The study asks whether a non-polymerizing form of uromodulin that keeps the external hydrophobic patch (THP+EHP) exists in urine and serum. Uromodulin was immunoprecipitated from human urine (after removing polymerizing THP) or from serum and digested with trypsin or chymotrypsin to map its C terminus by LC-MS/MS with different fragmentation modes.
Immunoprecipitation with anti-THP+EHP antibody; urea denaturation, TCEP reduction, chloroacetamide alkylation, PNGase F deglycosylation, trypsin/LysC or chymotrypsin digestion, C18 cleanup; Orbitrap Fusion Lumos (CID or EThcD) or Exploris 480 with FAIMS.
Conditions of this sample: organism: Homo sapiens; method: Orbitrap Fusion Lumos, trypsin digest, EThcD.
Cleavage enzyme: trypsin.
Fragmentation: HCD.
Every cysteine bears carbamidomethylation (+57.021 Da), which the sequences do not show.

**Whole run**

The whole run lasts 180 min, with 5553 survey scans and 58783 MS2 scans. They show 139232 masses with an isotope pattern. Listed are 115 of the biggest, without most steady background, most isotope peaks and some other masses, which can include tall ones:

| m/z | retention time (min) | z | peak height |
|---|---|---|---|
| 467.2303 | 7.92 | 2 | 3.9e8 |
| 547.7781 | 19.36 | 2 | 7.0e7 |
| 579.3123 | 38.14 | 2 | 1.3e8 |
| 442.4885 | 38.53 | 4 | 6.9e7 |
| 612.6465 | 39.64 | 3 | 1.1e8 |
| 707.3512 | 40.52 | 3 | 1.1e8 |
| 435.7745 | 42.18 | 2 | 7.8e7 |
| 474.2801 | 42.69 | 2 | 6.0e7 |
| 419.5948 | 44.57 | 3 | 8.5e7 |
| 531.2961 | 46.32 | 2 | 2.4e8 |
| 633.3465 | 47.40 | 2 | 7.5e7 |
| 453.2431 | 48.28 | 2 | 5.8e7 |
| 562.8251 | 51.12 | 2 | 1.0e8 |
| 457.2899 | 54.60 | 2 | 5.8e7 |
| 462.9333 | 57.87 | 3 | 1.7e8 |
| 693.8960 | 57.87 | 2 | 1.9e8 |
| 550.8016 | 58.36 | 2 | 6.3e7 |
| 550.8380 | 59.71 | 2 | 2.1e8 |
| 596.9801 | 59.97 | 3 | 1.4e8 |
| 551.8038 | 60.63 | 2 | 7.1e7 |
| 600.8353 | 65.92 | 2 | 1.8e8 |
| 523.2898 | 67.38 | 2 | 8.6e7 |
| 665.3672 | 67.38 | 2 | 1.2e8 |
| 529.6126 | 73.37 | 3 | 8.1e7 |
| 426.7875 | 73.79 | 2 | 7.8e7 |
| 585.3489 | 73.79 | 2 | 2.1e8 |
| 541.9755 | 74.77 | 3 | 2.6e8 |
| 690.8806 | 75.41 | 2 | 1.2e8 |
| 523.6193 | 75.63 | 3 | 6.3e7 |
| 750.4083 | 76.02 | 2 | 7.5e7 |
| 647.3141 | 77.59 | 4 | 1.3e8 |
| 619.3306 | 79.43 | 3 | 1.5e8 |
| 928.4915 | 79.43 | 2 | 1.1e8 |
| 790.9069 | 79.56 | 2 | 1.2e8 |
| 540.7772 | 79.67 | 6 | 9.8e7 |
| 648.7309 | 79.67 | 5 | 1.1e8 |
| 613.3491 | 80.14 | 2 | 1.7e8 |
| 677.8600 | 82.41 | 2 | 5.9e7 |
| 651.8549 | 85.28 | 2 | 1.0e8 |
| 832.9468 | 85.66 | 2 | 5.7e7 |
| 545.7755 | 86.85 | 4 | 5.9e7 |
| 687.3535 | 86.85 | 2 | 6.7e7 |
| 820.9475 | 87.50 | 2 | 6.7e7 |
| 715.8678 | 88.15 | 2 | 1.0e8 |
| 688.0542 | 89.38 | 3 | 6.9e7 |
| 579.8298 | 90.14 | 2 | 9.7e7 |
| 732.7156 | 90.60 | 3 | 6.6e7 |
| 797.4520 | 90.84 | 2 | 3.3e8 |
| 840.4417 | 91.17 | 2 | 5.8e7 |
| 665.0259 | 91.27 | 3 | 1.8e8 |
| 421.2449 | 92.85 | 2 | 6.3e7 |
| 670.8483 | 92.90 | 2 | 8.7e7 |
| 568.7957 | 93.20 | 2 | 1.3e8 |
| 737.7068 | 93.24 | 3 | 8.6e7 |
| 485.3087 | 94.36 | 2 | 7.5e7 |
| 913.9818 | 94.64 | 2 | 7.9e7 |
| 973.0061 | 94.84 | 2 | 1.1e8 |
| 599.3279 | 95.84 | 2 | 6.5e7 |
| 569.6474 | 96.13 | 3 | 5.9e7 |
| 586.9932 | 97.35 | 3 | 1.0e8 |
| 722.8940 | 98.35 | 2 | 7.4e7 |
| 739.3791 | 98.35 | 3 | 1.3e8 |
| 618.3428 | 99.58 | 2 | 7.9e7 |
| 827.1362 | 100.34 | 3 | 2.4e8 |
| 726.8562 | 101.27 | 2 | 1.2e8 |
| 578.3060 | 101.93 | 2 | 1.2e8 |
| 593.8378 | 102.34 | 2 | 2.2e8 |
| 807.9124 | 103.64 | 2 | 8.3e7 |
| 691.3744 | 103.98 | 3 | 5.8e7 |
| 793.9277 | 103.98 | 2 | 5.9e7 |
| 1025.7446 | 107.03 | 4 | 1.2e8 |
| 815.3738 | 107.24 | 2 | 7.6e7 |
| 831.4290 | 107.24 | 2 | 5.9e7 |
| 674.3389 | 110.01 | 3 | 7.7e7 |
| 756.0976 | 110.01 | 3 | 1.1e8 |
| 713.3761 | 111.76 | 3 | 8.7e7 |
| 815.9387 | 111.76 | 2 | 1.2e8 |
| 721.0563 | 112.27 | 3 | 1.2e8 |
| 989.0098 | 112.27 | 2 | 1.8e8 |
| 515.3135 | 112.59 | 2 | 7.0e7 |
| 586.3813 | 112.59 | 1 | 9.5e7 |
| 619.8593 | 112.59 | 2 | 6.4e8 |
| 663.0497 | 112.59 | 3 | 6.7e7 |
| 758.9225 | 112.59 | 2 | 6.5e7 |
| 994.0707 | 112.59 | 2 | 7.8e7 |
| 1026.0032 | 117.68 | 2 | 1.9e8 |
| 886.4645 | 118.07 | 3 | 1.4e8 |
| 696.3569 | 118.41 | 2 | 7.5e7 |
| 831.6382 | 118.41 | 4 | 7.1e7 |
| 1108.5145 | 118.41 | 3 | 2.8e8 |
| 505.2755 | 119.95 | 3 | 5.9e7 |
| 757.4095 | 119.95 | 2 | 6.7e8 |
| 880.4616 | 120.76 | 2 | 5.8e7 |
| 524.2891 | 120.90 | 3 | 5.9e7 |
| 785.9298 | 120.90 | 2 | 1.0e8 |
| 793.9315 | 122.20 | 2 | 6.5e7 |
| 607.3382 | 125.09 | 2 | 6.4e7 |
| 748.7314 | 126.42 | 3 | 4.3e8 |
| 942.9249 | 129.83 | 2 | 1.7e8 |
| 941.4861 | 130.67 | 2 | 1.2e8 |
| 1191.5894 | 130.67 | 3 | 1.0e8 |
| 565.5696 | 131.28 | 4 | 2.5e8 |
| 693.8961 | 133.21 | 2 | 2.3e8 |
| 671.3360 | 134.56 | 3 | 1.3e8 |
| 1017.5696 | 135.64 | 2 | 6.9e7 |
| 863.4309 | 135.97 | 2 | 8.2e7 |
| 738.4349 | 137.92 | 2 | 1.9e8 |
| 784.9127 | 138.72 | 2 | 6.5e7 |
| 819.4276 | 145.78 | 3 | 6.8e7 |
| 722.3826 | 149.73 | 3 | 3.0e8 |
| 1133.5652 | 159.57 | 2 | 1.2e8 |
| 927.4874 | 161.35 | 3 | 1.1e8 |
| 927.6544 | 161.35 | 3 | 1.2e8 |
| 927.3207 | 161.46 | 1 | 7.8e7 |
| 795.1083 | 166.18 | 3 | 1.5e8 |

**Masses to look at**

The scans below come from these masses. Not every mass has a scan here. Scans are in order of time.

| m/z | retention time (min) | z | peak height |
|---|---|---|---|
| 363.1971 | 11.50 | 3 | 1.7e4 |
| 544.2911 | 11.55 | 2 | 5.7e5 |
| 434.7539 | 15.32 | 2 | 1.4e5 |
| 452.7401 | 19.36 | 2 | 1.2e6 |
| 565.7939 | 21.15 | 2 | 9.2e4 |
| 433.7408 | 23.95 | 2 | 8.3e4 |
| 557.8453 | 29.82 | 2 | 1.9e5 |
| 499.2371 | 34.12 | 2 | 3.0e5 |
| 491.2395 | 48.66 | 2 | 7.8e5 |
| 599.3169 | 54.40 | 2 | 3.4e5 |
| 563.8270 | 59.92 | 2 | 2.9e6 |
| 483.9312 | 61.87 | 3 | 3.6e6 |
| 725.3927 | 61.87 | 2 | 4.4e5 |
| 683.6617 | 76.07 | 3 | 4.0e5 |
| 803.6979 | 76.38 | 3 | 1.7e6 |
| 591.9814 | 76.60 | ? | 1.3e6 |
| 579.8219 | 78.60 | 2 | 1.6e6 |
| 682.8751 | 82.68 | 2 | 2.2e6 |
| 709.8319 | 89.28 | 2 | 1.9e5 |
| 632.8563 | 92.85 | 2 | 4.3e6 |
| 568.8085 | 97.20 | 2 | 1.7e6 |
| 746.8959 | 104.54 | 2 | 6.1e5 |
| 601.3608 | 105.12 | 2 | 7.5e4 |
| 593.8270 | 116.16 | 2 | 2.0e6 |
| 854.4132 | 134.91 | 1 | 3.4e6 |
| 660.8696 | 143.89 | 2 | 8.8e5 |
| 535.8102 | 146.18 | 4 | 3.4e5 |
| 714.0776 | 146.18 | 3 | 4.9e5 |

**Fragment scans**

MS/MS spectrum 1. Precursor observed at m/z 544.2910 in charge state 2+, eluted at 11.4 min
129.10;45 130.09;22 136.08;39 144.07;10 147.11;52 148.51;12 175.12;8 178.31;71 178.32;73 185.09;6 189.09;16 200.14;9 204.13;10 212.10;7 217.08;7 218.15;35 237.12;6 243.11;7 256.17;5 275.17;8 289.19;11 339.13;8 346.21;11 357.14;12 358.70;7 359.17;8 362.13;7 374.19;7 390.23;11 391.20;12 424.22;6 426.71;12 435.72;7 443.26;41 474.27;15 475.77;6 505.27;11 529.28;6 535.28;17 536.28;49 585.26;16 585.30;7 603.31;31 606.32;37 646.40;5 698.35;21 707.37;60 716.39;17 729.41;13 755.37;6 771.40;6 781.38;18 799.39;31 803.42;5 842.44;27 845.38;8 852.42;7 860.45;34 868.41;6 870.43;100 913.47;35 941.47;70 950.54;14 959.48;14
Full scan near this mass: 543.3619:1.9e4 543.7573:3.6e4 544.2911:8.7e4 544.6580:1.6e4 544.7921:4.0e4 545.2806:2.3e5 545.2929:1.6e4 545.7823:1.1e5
Best match: SDRPELTAAK
Confidence: confident
Annotated peaks: y1 at 147.11 | y2 at 218.15 | y3 at 289.19 | y4 at 390.23 | y7 at 729.41 | y8 2+ at 443.26 | b3 at 359.17 | b5 at 585.26 | b6 at 698.35 | b7 at 799.39 | b8 at 870.43 | b8 2+ at 435.72 | b9 at 941.47 | y1-H2O at 129.10 | y1-NH3 at 130.09 | y2-H2O at 200.14 | b7-H2O at 781.38 | b7-H2O 2+ at 391.20 | b8-H2O at 852.42 | b8-H2O 2+ at 426.71 | a7 at 771.40 | a8 at 842.44 | a9 at 913.47 | precursor-H2O 2+ at 535.28
Looks chimeric with: QTGSIEQAAGK, charge 2, m/z 545.28; its peaks: y2 at 204.13 | y3 at 275.17 | y4 at 346.21 | y5 at 474.27 | y6 at 603.31 | y7 at 716.39 | y8 at 803.42 | y9 at 860.45

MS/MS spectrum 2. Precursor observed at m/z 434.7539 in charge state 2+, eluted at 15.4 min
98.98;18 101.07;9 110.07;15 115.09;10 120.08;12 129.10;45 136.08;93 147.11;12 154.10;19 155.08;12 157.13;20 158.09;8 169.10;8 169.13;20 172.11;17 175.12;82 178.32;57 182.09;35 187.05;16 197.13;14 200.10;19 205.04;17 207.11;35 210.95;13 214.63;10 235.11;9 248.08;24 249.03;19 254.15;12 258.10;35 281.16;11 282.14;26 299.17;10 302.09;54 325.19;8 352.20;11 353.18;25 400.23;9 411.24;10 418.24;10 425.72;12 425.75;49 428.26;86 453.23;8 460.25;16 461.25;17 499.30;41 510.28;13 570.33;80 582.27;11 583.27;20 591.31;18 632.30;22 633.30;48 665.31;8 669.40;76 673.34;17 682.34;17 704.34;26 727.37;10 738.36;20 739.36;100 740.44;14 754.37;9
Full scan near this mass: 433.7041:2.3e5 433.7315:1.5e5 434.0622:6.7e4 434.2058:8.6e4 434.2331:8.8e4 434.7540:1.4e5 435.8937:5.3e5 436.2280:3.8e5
Best match: QAVAAPVGR
Confidence: confident
Annotated peaks: y1 at 175.12 | y4 at 428.26 | y4 2+ at 214.63 | y5 at 499.30 | y6 at 570.33 | y7 at 669.40 | y8 at 740.44 | b2 at 200.10 | b3 at 299.17 | y1-NH3 at 158.09 | y4-NH3 at 411.24 | b2-H2O at 182.09 | b3-H2O at 281.16 | b3-NH3 at 282.14 | b4-H2O at 352.20 | b4-NH3 at 353.18 | a1 at 101.07 | a2 at 172.11 | precursor-H2O 2+ at 425.75 | int. PVG at 254.15 | int. APVG at 325.19

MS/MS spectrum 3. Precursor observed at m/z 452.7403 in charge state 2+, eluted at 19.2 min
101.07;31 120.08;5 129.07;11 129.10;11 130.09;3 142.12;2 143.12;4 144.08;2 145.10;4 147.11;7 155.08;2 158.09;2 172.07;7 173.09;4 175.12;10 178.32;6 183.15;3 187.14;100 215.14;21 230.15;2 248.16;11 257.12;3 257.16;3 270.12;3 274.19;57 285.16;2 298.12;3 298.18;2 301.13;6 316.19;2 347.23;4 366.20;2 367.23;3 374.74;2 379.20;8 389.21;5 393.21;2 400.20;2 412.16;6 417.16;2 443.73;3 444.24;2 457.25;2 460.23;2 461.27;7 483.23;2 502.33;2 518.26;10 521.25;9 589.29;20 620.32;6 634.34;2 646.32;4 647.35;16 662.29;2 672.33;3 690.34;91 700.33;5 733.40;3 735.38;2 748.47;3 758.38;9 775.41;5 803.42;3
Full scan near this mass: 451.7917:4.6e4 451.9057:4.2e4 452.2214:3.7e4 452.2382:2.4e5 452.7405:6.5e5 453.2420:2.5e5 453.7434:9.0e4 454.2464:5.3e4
Best match: TLTAEDVR
Confidence: confident
Annotated peaks: y1 at 175.12 | y2 at 274.19 | y3 at 389.21 | y4 at 518.26 | y5 at 589.29 | y6 at 690.34 | y7 at 803.42 | b2 at 215.14 | b3 at 316.19 | y1-NH3 at 158.09 | y2-NH3 at 257.16 | y6-H2O at 672.33 | y7-H2O 2+ at 393.21 | b3-H2O at 298.18 | a2 at 187.14 | precursor-H2O 2+ at 443.73 | int. TA-CO at 145.10 | int. TA-H2O at 155.08 | int. TA at 173.09 | int. TAED at 417.16
Looks chimeric with: GAQWNVTK, charge 2, m/z 452.24; its peaks: b2 at 129.07 | y1 at 147.11 | y2 at 248.16 | b3 at 257.12 | y3 at 347.23 | y4 at 461.27 | y5 at 647.35 | y6 at 775.41

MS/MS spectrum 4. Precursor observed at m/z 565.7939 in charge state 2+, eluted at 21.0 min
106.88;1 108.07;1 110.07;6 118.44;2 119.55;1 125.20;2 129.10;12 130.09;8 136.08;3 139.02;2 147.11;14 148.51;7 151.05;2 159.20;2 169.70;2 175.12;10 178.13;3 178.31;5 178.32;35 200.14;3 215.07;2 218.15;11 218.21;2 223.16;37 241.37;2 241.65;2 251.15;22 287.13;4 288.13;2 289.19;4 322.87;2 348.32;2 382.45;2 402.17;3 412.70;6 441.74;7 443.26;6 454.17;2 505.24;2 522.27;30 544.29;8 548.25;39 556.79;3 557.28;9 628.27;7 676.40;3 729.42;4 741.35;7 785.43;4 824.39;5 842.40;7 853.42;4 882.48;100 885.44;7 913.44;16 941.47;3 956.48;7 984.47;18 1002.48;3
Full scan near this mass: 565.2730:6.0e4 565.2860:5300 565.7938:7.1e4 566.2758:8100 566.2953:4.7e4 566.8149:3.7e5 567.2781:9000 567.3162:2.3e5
Against scan 1, the neutral mass is about 43.01 Da heavier. Recurring here: that scan's y1, y2, y3, y7 and y8 2+. Moved by the same mass: scan 1's b3 to 402.17, b5 to 628.27, b6 to 741.35, b7 to 842.40, b8 to 913.44.
Best match: (+43.01)-SDRPELTAAK
Confidence: leaning
Annotated peaks: y1 at 147.11 | y2 at 218.15 | y3 at 289.19 | y7 at 729.42 | y8 2+ at 443.26 | b3 at 402.17 | b5 at 628.27 | b6 at 741.35 | b7 at 842.40 | b8 at 913.44 | b9 at 984.47 | y1-H2O at 129.10 | y1-NH3 at 130.09 | y2-H2O at 200.14 | b7-H2O at 824.39 | b7-H2O 2+ at 412.70 | a8 at 885.44 | a9 at 956.48 | precursor-H2O 2+ at 556.79 | precursor-NH3 2+ at 557.28

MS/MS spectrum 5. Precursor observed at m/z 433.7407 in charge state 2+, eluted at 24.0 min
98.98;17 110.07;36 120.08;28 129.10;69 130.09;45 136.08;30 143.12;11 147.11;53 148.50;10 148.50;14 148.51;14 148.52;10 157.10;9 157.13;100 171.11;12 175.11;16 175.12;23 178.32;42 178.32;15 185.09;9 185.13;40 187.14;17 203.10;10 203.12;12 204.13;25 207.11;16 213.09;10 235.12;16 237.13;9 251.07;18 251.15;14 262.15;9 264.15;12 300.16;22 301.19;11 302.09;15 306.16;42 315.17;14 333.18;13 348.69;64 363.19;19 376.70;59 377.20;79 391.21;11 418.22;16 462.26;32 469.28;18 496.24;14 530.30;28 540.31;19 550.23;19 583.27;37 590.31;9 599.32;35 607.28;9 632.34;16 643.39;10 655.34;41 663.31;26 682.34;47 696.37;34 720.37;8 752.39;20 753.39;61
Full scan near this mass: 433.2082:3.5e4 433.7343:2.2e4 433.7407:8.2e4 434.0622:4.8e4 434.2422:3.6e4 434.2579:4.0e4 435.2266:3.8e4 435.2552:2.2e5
Best match: LGPHVSEK
Confidence: confident
Annotated peaks: y1 at 147.11 | y3 at 363.19 | y4 at 462.26 | y5 at 599.32 | y5 2+ at 300.16 | y6 at 696.37 | y6 2+ at 348.69 | y7 at 753.39 | y7 2+ at 377.20 | b2 at 171.11 | b4 2+ at 203.12 | b7 at 720.37 | y1-H2O at 129.10 | y1-NH3 at 130.09 | a2 at 143.12 | int. GPHV at 391.21 | H immonium at 110.07

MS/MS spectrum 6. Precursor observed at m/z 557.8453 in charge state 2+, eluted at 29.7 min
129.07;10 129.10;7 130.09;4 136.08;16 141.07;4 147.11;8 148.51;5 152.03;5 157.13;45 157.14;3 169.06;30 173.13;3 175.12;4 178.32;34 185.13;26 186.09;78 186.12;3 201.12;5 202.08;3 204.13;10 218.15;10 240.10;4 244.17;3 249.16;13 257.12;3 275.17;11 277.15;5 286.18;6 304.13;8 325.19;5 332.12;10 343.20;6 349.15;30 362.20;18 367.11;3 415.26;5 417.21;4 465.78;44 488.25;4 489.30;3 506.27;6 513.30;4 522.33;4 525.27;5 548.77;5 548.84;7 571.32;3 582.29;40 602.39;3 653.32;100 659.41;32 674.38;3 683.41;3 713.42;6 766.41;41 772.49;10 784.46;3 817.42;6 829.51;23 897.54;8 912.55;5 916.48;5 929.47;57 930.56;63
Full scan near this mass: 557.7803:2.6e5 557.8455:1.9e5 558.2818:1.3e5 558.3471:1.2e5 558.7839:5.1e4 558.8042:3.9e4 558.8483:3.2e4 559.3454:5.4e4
Best match: LAKAETIGLAK
Confidence: leaning
Annotated peaks: y1 at 147.11 | y2 at 218.15 | y6 at 602.39 | y9 at 930.56 | y9 2+ at 465.78 | b2 at 185.13 | b5 at 513.30 | b8 at 784.46 | b9 at 897.54 | y1-H2O at 129.10 | y1-NH3 at 130.09 | y2-NH3 at 201.12 | y7-H2O at 713.42 | y9-H2O at 912.55 | a2 at 157.13 | precursor-H2O 2+ at 548.84
Looks chimeric with: GQYIAGYSAGK, charge 2, m/z 557.78; its peaks: b2 at 186.09 | y2 at 204.13 | y3 at 275.17 | b3 at 349.15 | y4 at 362.20 | y5 at 525.27 | y6 at 582.29 | y7 at 653.32 | y8 at 766.41 | y9 at 929.47

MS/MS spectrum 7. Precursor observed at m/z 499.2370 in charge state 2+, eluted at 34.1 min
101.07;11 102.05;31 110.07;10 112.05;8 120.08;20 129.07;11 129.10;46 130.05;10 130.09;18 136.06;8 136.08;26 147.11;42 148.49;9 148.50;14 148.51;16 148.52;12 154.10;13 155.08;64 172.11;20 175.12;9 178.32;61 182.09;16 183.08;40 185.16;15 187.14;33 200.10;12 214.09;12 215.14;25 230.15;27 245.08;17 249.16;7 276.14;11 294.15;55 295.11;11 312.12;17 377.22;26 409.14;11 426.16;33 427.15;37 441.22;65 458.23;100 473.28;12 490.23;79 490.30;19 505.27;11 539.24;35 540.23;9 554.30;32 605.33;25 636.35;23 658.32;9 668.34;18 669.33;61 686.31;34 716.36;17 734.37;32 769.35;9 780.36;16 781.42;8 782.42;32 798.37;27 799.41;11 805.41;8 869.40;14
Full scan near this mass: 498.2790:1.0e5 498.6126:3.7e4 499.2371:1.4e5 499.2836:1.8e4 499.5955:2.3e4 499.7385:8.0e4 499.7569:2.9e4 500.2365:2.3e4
Best match: QAEDLFM(+15.99)K
Confidence: confident
Annotated peaks: y1 at 147.11 | y2 at 294.15 | y3 at 441.22 | y4 at 554.30 | y5 at 669.33 | y6 at 798.37 | y7 at 869.40 | b2 at 200.10 | y1-H2O at 129.10 | y1-NH3 at 130.09 | y2-CH4SO at 230.15 | y2-H2O at 276.14 | y3-CH4SO at 377.22 | y4-CH4SO at 490.30 | y5-CH4SO at 605.33 | y6-CH4SO at 734.37 | y6-H2O at 780.36 | y7-CH4SO at 805.41 | b2-H2O at 182.09 | b2-NH3 at 183.08 | b3-NH3 at 312.12 | b4-H2O at 426.16 | b4-NH3 at 427.15 | b5-H2O at 539.24 | b5-NH3 at 540.23 | b6-H2O at 686.31 | a1 at 101.07 | a2 at 172.11 | precursor-H2O 2+ at 490.23 | int. ED at 245.08 | int. FM(+15.99) at 295.11 | E immonium at 102.05 | F immonium at 120.08

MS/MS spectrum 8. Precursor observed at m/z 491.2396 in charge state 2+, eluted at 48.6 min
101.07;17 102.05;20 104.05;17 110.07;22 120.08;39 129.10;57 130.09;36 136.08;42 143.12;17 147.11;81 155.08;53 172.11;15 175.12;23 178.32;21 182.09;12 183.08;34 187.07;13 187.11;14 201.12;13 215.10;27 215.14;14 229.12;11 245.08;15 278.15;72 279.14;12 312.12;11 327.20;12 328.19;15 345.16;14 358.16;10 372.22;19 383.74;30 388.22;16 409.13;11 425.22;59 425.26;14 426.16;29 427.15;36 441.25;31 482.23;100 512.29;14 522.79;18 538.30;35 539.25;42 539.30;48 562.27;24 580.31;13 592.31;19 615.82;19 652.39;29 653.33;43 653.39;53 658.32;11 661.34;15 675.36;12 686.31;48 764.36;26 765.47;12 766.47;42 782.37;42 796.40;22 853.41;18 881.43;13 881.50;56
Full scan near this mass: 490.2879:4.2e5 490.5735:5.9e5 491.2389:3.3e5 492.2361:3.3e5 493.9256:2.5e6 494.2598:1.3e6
Compared with scan 7, the neutral mass is about 15.99 Da lighter. The peaks in common include scan 7's y1. Shifted by that mass: that scan's y2 to 278.15, y3 to 425.22, y4 to 538.30, y5 to 653.33, y6 to 782.37.
Best match: QAEDLFMK
Confidence: confident
Annotated peaks: y1 at 147.11 | y2 at 278.15 | y3 at 425.22 | y4 at 538.30 | y5 at 653.33 | y6 at 782.37 | y7 at 853.41 | y1-H2O at 129.10 | y1-NH3 at 130.09 | y6-H2O at 764.36 | b2-H2O at 182.09 | b2-NH3 at 183.08 | b3-NH3 at 312.12 | b4-H2O at 426.16 | b4-NH3 at 427.15 | b5-H2O at 539.25 | b6-H2O at 686.31 | a1 at 101.07 | a2 at 172.11 | precursor-H2O 2+ at 482.23 | int. DL-CO at 201.12 | int. DL at 229.12 | int. ED at 245.08 | int. EDL at 358.16 | E immonium at 102.05 | M immonium at 104.05 | F immonium at 120.08

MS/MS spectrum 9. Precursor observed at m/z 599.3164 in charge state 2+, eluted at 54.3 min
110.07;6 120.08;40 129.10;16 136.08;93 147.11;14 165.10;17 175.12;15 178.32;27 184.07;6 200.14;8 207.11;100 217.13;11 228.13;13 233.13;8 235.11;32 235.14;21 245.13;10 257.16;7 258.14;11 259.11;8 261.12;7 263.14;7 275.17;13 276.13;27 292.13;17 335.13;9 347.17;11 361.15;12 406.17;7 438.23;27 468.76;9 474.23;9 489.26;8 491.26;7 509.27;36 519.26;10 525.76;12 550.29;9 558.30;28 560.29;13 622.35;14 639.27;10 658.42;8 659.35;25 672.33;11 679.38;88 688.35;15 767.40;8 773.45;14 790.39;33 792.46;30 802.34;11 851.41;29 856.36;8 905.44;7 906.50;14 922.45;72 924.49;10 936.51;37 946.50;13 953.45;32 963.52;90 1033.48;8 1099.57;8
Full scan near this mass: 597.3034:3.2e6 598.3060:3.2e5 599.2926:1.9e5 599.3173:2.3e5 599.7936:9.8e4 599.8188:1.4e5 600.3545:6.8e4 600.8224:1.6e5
Best match: AYGNLGLAYQK
Confidence: confident
Annotated peaks: y1 at 147.11 | y2 at 275.17 | y3 at 438.23 | y4 at 509.27 | y5 at 622.35 | y6 at 679.38 | y7 at 792.46 | y8 at 906.50 | y9 at 963.52 | b2 at 235.11 | b3 at 292.13 | b4 at 406.17 | b5 at 519.26 | y1-H2O at 129.10 | y2-H2O at 257.16 | y2-NH3 at 258.14 | y4-H2O at 491.26 | y9-NH3 at 946.50 | b7-NH3 at 672.33 | b9-H2O at 905.44 | a2 at 207.11 | int. NL-CO at 200.14 | int. NL at 228.13 | int. YGN at 335.13 | Y immonium at 136.08

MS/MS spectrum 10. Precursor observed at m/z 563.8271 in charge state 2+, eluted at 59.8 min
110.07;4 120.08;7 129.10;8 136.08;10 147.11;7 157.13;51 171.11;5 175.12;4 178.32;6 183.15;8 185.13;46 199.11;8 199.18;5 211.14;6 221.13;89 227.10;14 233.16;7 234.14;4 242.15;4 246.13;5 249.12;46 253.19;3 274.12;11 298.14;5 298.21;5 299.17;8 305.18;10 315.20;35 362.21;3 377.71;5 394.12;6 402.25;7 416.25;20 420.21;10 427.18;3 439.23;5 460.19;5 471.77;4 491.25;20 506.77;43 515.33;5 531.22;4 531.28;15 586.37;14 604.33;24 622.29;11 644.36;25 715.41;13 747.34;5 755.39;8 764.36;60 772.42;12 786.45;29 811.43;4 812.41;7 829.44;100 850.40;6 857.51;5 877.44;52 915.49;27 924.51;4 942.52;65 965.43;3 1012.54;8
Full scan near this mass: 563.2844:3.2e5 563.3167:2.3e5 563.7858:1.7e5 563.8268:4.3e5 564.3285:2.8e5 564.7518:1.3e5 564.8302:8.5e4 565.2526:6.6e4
Best match: ALLGQLDTPAK
Confidence: confident
Annotated peaks: y1 at 147.11 | y3 at 315.20 | y4 at 416.25 | y5 at 531.28 | y6 at 644.36 | y7 at 772.42 | y8 at 829.44 | y9 at 942.52 | y9 2+ at 471.77 | b2 at 185.13 | b3 at 298.21 | y1-H2O at 129.10 | y7-NH3 at 755.39 | y7-H2O 2+ at 377.71 | y8-H2O at 811.43 | y8-NH3 at 812.41 | y9-H2O at 924.51 | a2 at 157.13 | int. LGQ at 299.17
Looks chimeric with: TFICIADASK, charge 2, m/z 563.28; its peaks: y2 at 234.14 | b2 at 249.12 | y3 at 305.18 | b3 at 362.21 | y4 at 420.21 | y5 at 491.25 | y6 at 604.33 | y7 at 764.36 | y8 at 877.44

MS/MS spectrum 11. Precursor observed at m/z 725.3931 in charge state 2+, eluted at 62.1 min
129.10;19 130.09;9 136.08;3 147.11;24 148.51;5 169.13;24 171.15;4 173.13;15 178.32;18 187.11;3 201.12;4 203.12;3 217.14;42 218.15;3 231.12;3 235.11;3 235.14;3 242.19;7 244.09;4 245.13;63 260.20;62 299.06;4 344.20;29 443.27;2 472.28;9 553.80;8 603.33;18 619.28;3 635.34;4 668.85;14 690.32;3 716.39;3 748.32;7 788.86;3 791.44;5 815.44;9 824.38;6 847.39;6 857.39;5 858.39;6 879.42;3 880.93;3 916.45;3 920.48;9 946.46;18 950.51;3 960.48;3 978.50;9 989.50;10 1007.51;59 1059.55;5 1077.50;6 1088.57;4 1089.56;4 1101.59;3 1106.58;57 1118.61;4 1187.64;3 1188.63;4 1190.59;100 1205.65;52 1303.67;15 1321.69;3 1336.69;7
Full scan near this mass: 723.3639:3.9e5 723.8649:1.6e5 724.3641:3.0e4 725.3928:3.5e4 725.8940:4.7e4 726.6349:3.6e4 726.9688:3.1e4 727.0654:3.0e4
Best match: LMVVSERYPDLK
Confidence: confident
Annotated peaks: y1 at 147.11 | y2 at 260.20 | y4 at 472.28 | y5 at 635.34 | y6 at 791.44 | y7 at 920.48 | y8 at 1007.51 | y9 at 1106.58 | y9 2+ at 553.80 | y10 at 1205.65 | y10 2+ at 603.33 | y11 at 1336.69 | y11 2+ at 668.85 | b2 at 245.13 | b3 at 344.20 | b4 at 443.27 | b7 at 815.44 | b8 at 978.50 | b10 at 1190.59 | b11 at 1303.67 | y1-H2O at 129.10 | y1-NH3 at 130.09 | y2-H2O at 242.19 | y8-H2O at 989.50 | y9-H2O at 1088.57 | y9-NH3 at 1089.56 | y10-H2O at 1187.64 | y10-NH3 at 1188.63 | a2 at 217.14 | a8 at 950.51 | precursor-H2O 2+ at 716.39 | int. VS at 187.11 | int. MV-CO at 203.12 | int. MV at 231.12 | Y immonium at 136.08

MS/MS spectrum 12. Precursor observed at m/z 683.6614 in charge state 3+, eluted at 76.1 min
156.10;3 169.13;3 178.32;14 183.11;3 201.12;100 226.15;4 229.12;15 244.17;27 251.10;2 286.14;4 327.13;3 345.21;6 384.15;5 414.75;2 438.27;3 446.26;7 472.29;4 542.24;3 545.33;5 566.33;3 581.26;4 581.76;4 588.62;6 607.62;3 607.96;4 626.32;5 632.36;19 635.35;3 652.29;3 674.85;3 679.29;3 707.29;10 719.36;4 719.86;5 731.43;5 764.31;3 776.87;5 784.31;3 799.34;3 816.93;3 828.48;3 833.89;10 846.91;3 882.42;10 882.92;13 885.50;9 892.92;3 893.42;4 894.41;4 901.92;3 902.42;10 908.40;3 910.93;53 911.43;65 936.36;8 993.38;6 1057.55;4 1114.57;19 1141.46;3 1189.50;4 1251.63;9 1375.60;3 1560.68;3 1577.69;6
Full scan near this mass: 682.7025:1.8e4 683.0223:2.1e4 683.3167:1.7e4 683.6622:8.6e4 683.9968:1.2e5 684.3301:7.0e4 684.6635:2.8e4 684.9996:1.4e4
Best match: DIGPNDWHGGDGPVSVTTPK
Confidence: confident
Annotated peaks: y2 at 244.17 | y3 at 345.21 | y4 at 446.26 | y5 at 545.33 | y6 at 632.36 | y7 at 731.43 | y8 at 828.48 | y8 2+ at 414.75 | y9 at 885.50 | y11 at 1057.55 | y12 at 1114.57 | y13 at 1251.63 | y13 2+ at 626.32 | y14 2+ at 719.36 | y15 2+ at 776.87 | y16 2+ at 833.89 | y17 2+ at 882.42 | y17 3+ at 588.62 | y18 2+ at 910.93 | y18 3+ at 607.62 | b2 at 229.12 | b3 at 286.14 | y2-H2O at 226.15 | y18-H2O 2+ at 901.92 | y18-NH3 2+ at 902.42 | b18-H2O 2+ at 894.41 | a2 at 201.12 | int. PND at 327.13 | int. GPND at 384.15 | int. PNDWHG at 707.29 | y18 3+ isotope at 607.96 | y14 2+ isotope at 719.86 | y17 2+ isotope at 882.92 | y18 2+ isotope at 911.43

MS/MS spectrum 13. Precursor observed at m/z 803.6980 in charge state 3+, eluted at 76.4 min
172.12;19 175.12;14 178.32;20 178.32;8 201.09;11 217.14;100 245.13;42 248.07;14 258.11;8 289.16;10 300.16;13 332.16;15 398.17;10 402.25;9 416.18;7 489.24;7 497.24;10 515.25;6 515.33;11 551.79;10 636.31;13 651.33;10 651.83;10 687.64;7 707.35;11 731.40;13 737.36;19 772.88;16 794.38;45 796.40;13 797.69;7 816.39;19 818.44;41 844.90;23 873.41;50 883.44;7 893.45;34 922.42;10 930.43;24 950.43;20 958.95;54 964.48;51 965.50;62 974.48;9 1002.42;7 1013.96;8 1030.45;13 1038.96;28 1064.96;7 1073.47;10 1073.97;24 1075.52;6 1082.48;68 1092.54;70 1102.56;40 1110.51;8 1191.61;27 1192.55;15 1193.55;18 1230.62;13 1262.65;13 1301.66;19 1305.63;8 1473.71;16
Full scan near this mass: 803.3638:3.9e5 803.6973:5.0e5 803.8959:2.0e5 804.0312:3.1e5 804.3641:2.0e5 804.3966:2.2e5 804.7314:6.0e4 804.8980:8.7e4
Best match: MLSCGNGGSAGDAQHFSSELLNR picked at isotope +1
Confidence: confident
Annotated peaks: y1 at 175.12 | y2 at 289.16 | y3 at 402.25 | y4 at 515.33 | y6 at 731.40 | y7 at 818.44 | y8 at 965.50 | y9 at 1102.56 | y9 2+ at 551.79 | y10 at 1230.62 | y11 at 1301.66 | y11 2+ at 651.33 | y13 at 1473.71 | y13 2+ at 737.36 | y14 2+ at 772.88 | y15 2+ at 816.39 | y16 2+ at 844.90 | y17 2+ at 873.41 | y18 2+ at 930.43 | y19 2+ at 958.95 | y20 2+ at 1038.96 | y21 2+ at 1082.48 | b2 at 245.13 | b3 at 332.16 | y19-NH3 2+ at 950.43 | y20-NH3 2+ at 1030.45 | y21-H2O 2+ at 1073.47 | y21-NH3 2+ at 1073.97 | a2 at 217.14 | precursor-NH3 3+ at 797.69 | int. SC at 248.07 | y11 2+ isotope at 651.83

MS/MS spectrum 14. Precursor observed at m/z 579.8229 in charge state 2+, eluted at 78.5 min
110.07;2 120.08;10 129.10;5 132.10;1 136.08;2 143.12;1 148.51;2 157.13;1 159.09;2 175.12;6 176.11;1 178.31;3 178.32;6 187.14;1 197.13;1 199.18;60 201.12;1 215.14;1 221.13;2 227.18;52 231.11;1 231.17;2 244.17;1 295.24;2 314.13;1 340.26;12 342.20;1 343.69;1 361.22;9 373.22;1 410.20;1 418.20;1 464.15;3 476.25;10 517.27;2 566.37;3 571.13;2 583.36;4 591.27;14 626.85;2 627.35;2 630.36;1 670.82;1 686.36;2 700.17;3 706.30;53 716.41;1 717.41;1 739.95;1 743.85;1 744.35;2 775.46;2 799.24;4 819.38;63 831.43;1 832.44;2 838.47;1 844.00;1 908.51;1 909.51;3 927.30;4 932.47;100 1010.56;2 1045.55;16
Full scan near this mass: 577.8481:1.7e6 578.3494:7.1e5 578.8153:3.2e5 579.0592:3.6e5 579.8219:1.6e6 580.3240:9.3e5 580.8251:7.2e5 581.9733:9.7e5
Best match: ILLIDDDSVR
Confidence: confident
Annotated peaks: y1 at 175.12 | y3 at 361.22 | y4 at 476.25 | y5 at 591.27 | y6 at 706.30 | y7 at 819.38 | y7 2+ at 410.20 | y8 at 932.47 | y9 at 1045.55 | b2 at 227.18 | b3 at 340.26 | a2 at 199.18 | int. LID at 342.20

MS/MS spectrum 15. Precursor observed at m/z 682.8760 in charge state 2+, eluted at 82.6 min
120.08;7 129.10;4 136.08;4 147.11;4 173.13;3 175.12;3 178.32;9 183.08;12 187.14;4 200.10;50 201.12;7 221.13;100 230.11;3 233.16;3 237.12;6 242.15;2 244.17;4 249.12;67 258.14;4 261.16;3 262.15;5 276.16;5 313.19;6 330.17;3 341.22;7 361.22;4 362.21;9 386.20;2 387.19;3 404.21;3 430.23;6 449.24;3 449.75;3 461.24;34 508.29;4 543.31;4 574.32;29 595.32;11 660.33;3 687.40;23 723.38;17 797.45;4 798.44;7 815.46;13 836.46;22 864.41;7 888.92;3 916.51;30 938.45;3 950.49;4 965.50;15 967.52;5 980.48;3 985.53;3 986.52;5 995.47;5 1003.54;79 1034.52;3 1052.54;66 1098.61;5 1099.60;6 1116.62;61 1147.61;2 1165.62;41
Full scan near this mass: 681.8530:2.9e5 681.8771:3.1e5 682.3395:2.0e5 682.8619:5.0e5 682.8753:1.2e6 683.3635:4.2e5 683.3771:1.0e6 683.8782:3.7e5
Best match: TFLSTQILGQEK
Confidence: confident
Annotated peaks: y1 at 147.11 | y2 at 276.16 | y3 at 404.21 | y4 at 461.24 | y5 at 574.32 | y6 at 687.40 | y7 at 815.46 | y8 at 916.51 | y9 at 1003.54 | y10 at 1116.62 | b2 at 249.12 | b3 at 362.21 | b4 at 449.24 | y1-H2O at 129.10 | y2-H2O at 258.14 | y3-H2O at 386.20 | y3-NH3 at 387.19 | y7-H2O at 797.45 | y7-NH3 at 798.44 | y8-H2O 2+ at 449.75 | y9-H2O at 985.53 | y9-NH3 at 986.52 | y10-H2O at 1098.61 | y10-NH3 at 1099.60 | b6-H2O at 660.33 | a2 at 221.13 | int. LS-CO at 173.13 | int. LS at 201.12 | int. TQ at 230.11 | int. FL-CO at 233.16 | int. QI at 242.15 | int. FL at 261.16 | int. LSTQ at 430.23 | F immonium at 120.08

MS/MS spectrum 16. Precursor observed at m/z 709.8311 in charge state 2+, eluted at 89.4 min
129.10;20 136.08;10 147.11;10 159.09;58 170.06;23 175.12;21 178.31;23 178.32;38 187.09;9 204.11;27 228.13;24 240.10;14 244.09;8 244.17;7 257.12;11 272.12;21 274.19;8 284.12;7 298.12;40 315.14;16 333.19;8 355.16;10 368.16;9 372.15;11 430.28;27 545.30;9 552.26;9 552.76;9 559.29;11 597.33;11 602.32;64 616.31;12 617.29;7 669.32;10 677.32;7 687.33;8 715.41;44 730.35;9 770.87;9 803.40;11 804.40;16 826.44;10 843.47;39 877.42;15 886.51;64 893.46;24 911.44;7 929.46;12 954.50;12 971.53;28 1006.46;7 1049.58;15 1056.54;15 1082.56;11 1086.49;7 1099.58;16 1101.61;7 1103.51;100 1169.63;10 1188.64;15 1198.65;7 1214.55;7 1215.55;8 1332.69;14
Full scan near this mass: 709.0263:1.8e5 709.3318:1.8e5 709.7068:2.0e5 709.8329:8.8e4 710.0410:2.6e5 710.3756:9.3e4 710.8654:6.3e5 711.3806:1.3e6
Best match: WQPEFNGPEWK picked at isotope +1
Confidence: confident
Annotated peaks: y1 at 147.11 | y2 at 333.19 | y4 at 559.29 | y5 at 616.31 | y6 at 730.35 | y7 at 877.42 | y8 at 1006.46 | y9 at 1103.51 | y9 2+ at 552.26 | b2 at 315.14 | y1-H2O at 129.10 | y9-NH3 at 1086.49 | y10-NH3 at 1214.55 | b2-NH3 at 298.12 | int. GPE at 284.12 | int. QPE at 355.16 | W immonium at 159.09 | y9 2+ isotope at 552.76 | y10-NH3 isotope at 1215.55

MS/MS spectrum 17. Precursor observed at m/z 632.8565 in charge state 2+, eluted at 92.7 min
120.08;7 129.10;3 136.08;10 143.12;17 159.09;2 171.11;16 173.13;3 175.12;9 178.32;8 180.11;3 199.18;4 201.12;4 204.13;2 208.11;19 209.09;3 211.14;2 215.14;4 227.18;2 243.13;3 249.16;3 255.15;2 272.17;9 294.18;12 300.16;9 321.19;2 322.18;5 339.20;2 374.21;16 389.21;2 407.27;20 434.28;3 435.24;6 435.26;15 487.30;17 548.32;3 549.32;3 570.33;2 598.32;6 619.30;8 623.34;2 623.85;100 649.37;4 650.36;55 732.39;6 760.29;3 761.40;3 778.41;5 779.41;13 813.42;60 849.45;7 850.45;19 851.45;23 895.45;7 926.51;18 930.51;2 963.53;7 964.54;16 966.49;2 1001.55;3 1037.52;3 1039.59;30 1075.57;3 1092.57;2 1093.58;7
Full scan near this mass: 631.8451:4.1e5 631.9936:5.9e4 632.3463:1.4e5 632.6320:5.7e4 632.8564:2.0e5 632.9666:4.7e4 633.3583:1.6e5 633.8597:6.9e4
Best match: QPLLYYIGAAR
Confidence: leaning
Close rivals: QPLLYYLGAAR, doubtful
Mass alone cannot separate the I and L versions.
Annotated peaks (best match): y1 at 175.12 | y4 at 374.21 | y5 at 487.30 | y6 at 650.36 | y7 at 813.42 | y8 at 926.51 | y9 at 1039.59 | b3 at 339.20 | b6 at 778.41 | b2-H2O at 208.11 | b2-NH3 at 209.09 | b3-H2O at 321.19 | b3-NH3 at 322.18 | b4-H2O at 434.28 | b4-NH3 at 435.26 | b5-NH3 at 598.32 | b8-H2O at 930.51 | b9-H2O at 1001.55 | precursor-H2O 2+ at 623.85 | int. LL-CO at 199.18 | int. PL at 211.14 | int. LL at 227.18 | Y immonium at 136.08
Looks chimeric with: GLELAETIYPR, charge 2, m/z 631.34; its peaks: b2 at 171.11 | y2 at 272.17 | b3 at 300.16 | y3 at 435.24 | y4 at 548.32 | y5 at 649.37 | y7 at 849.45

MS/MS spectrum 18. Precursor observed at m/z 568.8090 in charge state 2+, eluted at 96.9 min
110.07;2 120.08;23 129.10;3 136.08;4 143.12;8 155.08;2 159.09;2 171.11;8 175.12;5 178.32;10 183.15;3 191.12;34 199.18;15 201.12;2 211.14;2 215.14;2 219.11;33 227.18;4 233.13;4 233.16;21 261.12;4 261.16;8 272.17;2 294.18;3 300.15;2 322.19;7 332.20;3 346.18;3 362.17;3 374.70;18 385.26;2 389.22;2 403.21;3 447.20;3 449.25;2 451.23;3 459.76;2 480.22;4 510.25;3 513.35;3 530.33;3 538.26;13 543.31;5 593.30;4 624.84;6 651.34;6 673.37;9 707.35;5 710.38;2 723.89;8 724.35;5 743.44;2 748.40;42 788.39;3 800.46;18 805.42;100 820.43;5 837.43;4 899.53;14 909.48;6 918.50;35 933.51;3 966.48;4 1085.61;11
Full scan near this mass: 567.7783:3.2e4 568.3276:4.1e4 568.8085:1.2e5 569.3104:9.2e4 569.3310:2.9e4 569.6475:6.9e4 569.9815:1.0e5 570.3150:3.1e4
Best match: AFIGPLSEFR
Confidence: confident
Annotated peaks: y1 at 175.12 | y2 at 322.19 | y3 at 451.23 | y4 at 538.26 | y5 at 651.34 | y6 at 748.40 | y6 2+ at 374.70 | y7 at 805.42 | y7 2+ at 403.21 | y8 at 918.50 | y8 2+ at 459.76 | b2 at 219.11 | b3 at 332.20 | b4 at 389.22 | y7-NH3 at 788.39 | a2 at 191.12 | int. IG-CO at 143.12 | int. GP at 155.08 | int. IG at 171.11 | int. PL-CO at 183.15 | int. LS at 201.12 | int. PL at 211.14 | int. FI-CO at 233.16 | int. FI at 261.16 | F immonium at 120.08

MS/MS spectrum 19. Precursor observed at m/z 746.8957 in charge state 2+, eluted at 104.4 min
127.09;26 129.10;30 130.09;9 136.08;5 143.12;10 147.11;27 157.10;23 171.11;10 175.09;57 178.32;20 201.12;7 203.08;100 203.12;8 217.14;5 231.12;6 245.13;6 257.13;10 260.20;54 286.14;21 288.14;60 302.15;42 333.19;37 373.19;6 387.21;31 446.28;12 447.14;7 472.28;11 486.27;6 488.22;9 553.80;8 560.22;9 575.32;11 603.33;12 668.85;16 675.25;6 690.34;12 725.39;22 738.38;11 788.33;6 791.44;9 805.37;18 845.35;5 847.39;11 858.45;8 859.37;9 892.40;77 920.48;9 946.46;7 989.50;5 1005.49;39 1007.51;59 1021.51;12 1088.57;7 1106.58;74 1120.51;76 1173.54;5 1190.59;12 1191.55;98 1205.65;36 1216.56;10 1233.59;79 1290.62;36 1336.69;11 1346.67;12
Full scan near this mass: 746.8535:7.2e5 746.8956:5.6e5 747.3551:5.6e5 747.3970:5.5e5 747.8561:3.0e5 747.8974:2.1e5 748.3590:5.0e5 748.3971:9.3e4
Compared with scan 11, the neutral mass is about 43.01 Da heavier. Recurring here: scan 11's y7, y8, y9, y9 2+, y10, y10 2+, y11 and y11 2+. Moved by the same mass: that scan's b2 to 288.14, b3 to 387.21, b4 to 486.27, b7 to 858.45, b8 to 1021.51.
Best match: (+43.01)-LMVVSERYPDLK
Confidence: leaning
Annotated peaks: y1 at 147.11 | y2 at 260.20 | y4 at 472.28 | y6 at 791.44 | y7 at 920.48 | y8 at 1007.51 | y9 at 1106.58 | y9 2+ at 553.80 | y10 at 1205.65 | y10 2+ at 603.33 | y11 at 1336.69 | y11 2+ at 668.85 | b1 at 157.10 | b2 at 288.14 | b3 at 387.21 | b4 at 486.27 | b7 at 858.45 | b8 at 1021.51 | b10 at 1233.59 | b11 at 1346.67 | y1-NH3 at 130.09 | y8-H2O at 989.50 | y9-H2O at 1088.57 | b10-NH3 at 1216.56 | a1 at 129.10 | precursor-NH3 2+ at 738.38 | int. MV-CO at 203.12 | int. MV at 231.12 | Y immonium at 136.08

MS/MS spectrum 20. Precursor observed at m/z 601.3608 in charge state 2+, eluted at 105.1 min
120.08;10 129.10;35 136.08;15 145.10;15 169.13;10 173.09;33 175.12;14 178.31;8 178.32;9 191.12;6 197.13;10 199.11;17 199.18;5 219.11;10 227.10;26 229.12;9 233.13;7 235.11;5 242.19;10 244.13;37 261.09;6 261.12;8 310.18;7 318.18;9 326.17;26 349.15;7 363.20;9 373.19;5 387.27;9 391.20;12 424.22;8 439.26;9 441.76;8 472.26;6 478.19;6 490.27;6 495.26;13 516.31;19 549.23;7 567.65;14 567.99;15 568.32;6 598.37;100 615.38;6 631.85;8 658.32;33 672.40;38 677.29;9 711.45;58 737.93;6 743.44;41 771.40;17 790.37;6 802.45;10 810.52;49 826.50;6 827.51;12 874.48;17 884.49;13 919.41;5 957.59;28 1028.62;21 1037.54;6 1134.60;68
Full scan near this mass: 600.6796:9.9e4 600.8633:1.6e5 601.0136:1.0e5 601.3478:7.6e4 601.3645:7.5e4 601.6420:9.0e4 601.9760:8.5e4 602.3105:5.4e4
Best match: unknown
Several fragments fit a peptide of similar m/z: YADQAQLELIYANYK, charge 3, m/z 601.64; its peaks: b2 at 235.11 | y2 at 310.18 | y3 at 424.22 | b4 at 478.19 | y4 at 495.26 | b5 at 549.23 | y5 at 658.32 | b6 at 677.29 | y6 at 771.40 | b7 at 790.37 | y7 at 884.49 | b8 at 919.41

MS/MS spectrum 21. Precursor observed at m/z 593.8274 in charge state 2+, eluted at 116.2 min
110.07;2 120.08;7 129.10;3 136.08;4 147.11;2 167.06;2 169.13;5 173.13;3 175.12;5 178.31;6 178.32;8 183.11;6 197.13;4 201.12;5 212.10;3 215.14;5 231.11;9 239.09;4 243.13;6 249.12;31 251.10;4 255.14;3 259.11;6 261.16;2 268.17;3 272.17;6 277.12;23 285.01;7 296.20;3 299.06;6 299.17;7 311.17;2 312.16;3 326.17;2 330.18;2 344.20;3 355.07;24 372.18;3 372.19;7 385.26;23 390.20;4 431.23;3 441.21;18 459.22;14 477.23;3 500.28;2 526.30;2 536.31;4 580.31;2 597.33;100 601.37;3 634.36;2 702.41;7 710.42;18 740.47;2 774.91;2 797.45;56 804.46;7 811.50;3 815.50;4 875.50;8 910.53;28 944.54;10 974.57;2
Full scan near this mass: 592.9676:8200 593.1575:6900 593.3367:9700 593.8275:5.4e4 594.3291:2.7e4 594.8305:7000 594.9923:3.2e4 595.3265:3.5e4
Best match: EFLSLPDLPR
Confidence: confident
Annotated peaks: y1 at 175.12 | y2 at 272.17 | y3 at 385.26 | y4 at 500.28 | y5 at 597.33 | y5 2+ at 299.17 | y6 at 710.42 | y7 at 797.45 | y8 at 910.53 | b2 at 277.12 | b3 at 390.20 | b4 at 477.23 | y2-NH3 at 255.14 | y5-NH3 at 580.31 | b2-H2O at 259.11 | b3-H2O at 372.19 | b4-H2O at 459.22 | a2 at 249.12 | int. LS-CO at 173.13 | int. LS-H2O at 183.11 | int. LS at 201.12 | int. FL at 261.16 | int. LPD at 326.17 | F immonium at 120.08

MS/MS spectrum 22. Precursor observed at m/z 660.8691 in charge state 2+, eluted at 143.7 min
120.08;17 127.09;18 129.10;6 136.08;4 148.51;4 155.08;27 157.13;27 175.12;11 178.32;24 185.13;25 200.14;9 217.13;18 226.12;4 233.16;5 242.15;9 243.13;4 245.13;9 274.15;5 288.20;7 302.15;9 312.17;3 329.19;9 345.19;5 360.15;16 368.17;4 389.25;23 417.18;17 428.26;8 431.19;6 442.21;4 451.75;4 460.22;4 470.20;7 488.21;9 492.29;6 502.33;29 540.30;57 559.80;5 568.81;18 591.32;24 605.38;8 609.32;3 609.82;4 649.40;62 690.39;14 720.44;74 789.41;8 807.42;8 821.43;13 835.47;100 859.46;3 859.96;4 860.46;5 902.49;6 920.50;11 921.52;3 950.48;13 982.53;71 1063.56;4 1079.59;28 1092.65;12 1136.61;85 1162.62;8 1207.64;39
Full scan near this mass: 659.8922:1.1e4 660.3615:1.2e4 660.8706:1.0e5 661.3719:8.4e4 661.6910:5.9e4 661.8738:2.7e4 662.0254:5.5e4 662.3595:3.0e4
Best match: IAGPFDAFLTLR
Confidence: confident
Annotated peaks: y1 at 175.12 | y2 at 288.20 | y3 at 389.25 | y4 at 502.33 | y5 at 649.40 | y6 at 720.44 | y7 at 835.47 | y8 at 982.53 | y9 at 1079.59 | y9 2+ at 540.30 | y10 at 1136.61 | y10 2+ at 568.81 | y11 at 1207.64 | b2 at 185.13 | b3 at 242.15 | y10-H2O 2+ at 559.80 | a2 at 157.13 | int. GP-CO at 127.09 | int. GP at 155.08 | int. PF-CO at 217.13 | int. AGP at 226.12 | int. PF at 245.13 | int. GPF at 302.15 | int. PFD at 360.15 | int. GPFD at 417.18 | int. PFDA at 431.19 | F immonium at 120.08

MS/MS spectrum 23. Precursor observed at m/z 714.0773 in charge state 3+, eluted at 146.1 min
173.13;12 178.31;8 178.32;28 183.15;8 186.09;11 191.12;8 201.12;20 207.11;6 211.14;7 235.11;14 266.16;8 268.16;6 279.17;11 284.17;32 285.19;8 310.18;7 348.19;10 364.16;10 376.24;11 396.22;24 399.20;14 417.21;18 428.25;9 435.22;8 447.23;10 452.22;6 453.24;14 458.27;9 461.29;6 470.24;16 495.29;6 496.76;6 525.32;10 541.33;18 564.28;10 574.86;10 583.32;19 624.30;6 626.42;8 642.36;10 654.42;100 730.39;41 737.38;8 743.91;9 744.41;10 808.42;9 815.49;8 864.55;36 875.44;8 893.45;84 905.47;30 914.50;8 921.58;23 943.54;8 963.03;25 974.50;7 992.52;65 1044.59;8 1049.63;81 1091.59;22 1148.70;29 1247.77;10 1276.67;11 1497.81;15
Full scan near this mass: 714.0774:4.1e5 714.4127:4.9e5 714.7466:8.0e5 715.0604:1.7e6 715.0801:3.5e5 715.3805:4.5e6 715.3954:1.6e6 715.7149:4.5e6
Best match: KGIELIPLGQVVYFIADHK
Confidence: confident
Annotated peaks: y2 at 284.17 | y3 at 399.20 | y4 at 470.24 | y5 at 583.32 | y6 at 730.39 | y7 at 893.45 | y7 2+ at 447.23 | y8 at 992.52 | y8 2+ at 496.76 | y9 at 1091.59 | y11 at 1276.67 | y13 2+ at 743.91 | b4 at 428.25 | b5 at 541.33 | b6 at 654.42 | b7 2+ at 376.24 | b8 at 864.55 | b9 at 921.58 | b9 2+ at 461.29 | b10 at 1049.63 | b10 2+ at 525.32 | b11 at 1148.70 | b11 2+ at 574.86 | b12 at 1247.77 | y2-H2O at 266.16 | y4-H2O at 452.22 | y7-H2O at 875.44 | y8-H2O at 974.50 | a6 at 626.42 | int. IP-CO at 183.15 | int. GQ at 186.09 | int. IP at 211.14 | int. PLG at 268.16 | int. PLGQ at 396.22 | int. PLGQV at 495.29 | y13 2+ isotope at 744.41

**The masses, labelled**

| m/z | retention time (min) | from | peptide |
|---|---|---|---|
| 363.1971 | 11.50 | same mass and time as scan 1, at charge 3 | SDRPELTAAK |
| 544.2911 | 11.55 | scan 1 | SDRPELTAAK |
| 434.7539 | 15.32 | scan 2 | QAVAAPVGR |
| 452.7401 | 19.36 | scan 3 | TLTAEDVR |
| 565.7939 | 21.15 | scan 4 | (+43.01)-SDRPELTAAK (uncertain) |
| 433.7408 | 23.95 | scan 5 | LGPHVSEK |
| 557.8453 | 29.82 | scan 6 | LAKAETIGLAK (uncertain) |
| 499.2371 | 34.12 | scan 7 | QAEDLFM(+15.99)K |
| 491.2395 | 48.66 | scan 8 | QAEDLFMK |
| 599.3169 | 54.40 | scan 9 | AYGNLGLAYQK |
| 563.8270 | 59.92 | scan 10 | ALLGQLDTPAK |
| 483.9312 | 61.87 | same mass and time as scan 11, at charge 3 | LMVVSERYPDLK |
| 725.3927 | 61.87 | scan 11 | LMVVSERYPDLK |
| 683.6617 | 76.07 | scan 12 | DIGPNDWHGGDGPVSVTTPK |
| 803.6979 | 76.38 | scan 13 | MLSCGNGGSAGDAQHFSSELLNR picked at isotope +1 |
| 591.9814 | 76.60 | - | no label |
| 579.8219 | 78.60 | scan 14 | ILLIDDDSVR |
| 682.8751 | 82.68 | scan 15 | TFLSTQILGQEK |
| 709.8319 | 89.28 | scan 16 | WQPEFNGPEWK picked at isotope +1 |
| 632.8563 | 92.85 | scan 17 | QPLLYYIGAAR (I or L uncertain) |
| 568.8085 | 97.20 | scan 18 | AFIGPLSEFR |
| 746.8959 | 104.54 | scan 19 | (+43.01)-LMVVSERYPDLK (uncertain) |
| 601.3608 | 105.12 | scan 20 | no label |
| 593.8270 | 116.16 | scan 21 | EFLSLPDLPR |
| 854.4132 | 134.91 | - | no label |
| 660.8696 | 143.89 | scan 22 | IAGPFDAFLTLR |
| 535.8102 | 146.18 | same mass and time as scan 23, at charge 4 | KGIELIPLGQVVYFIADHK |
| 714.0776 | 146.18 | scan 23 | KGIELIPLGQVVYFIADHK |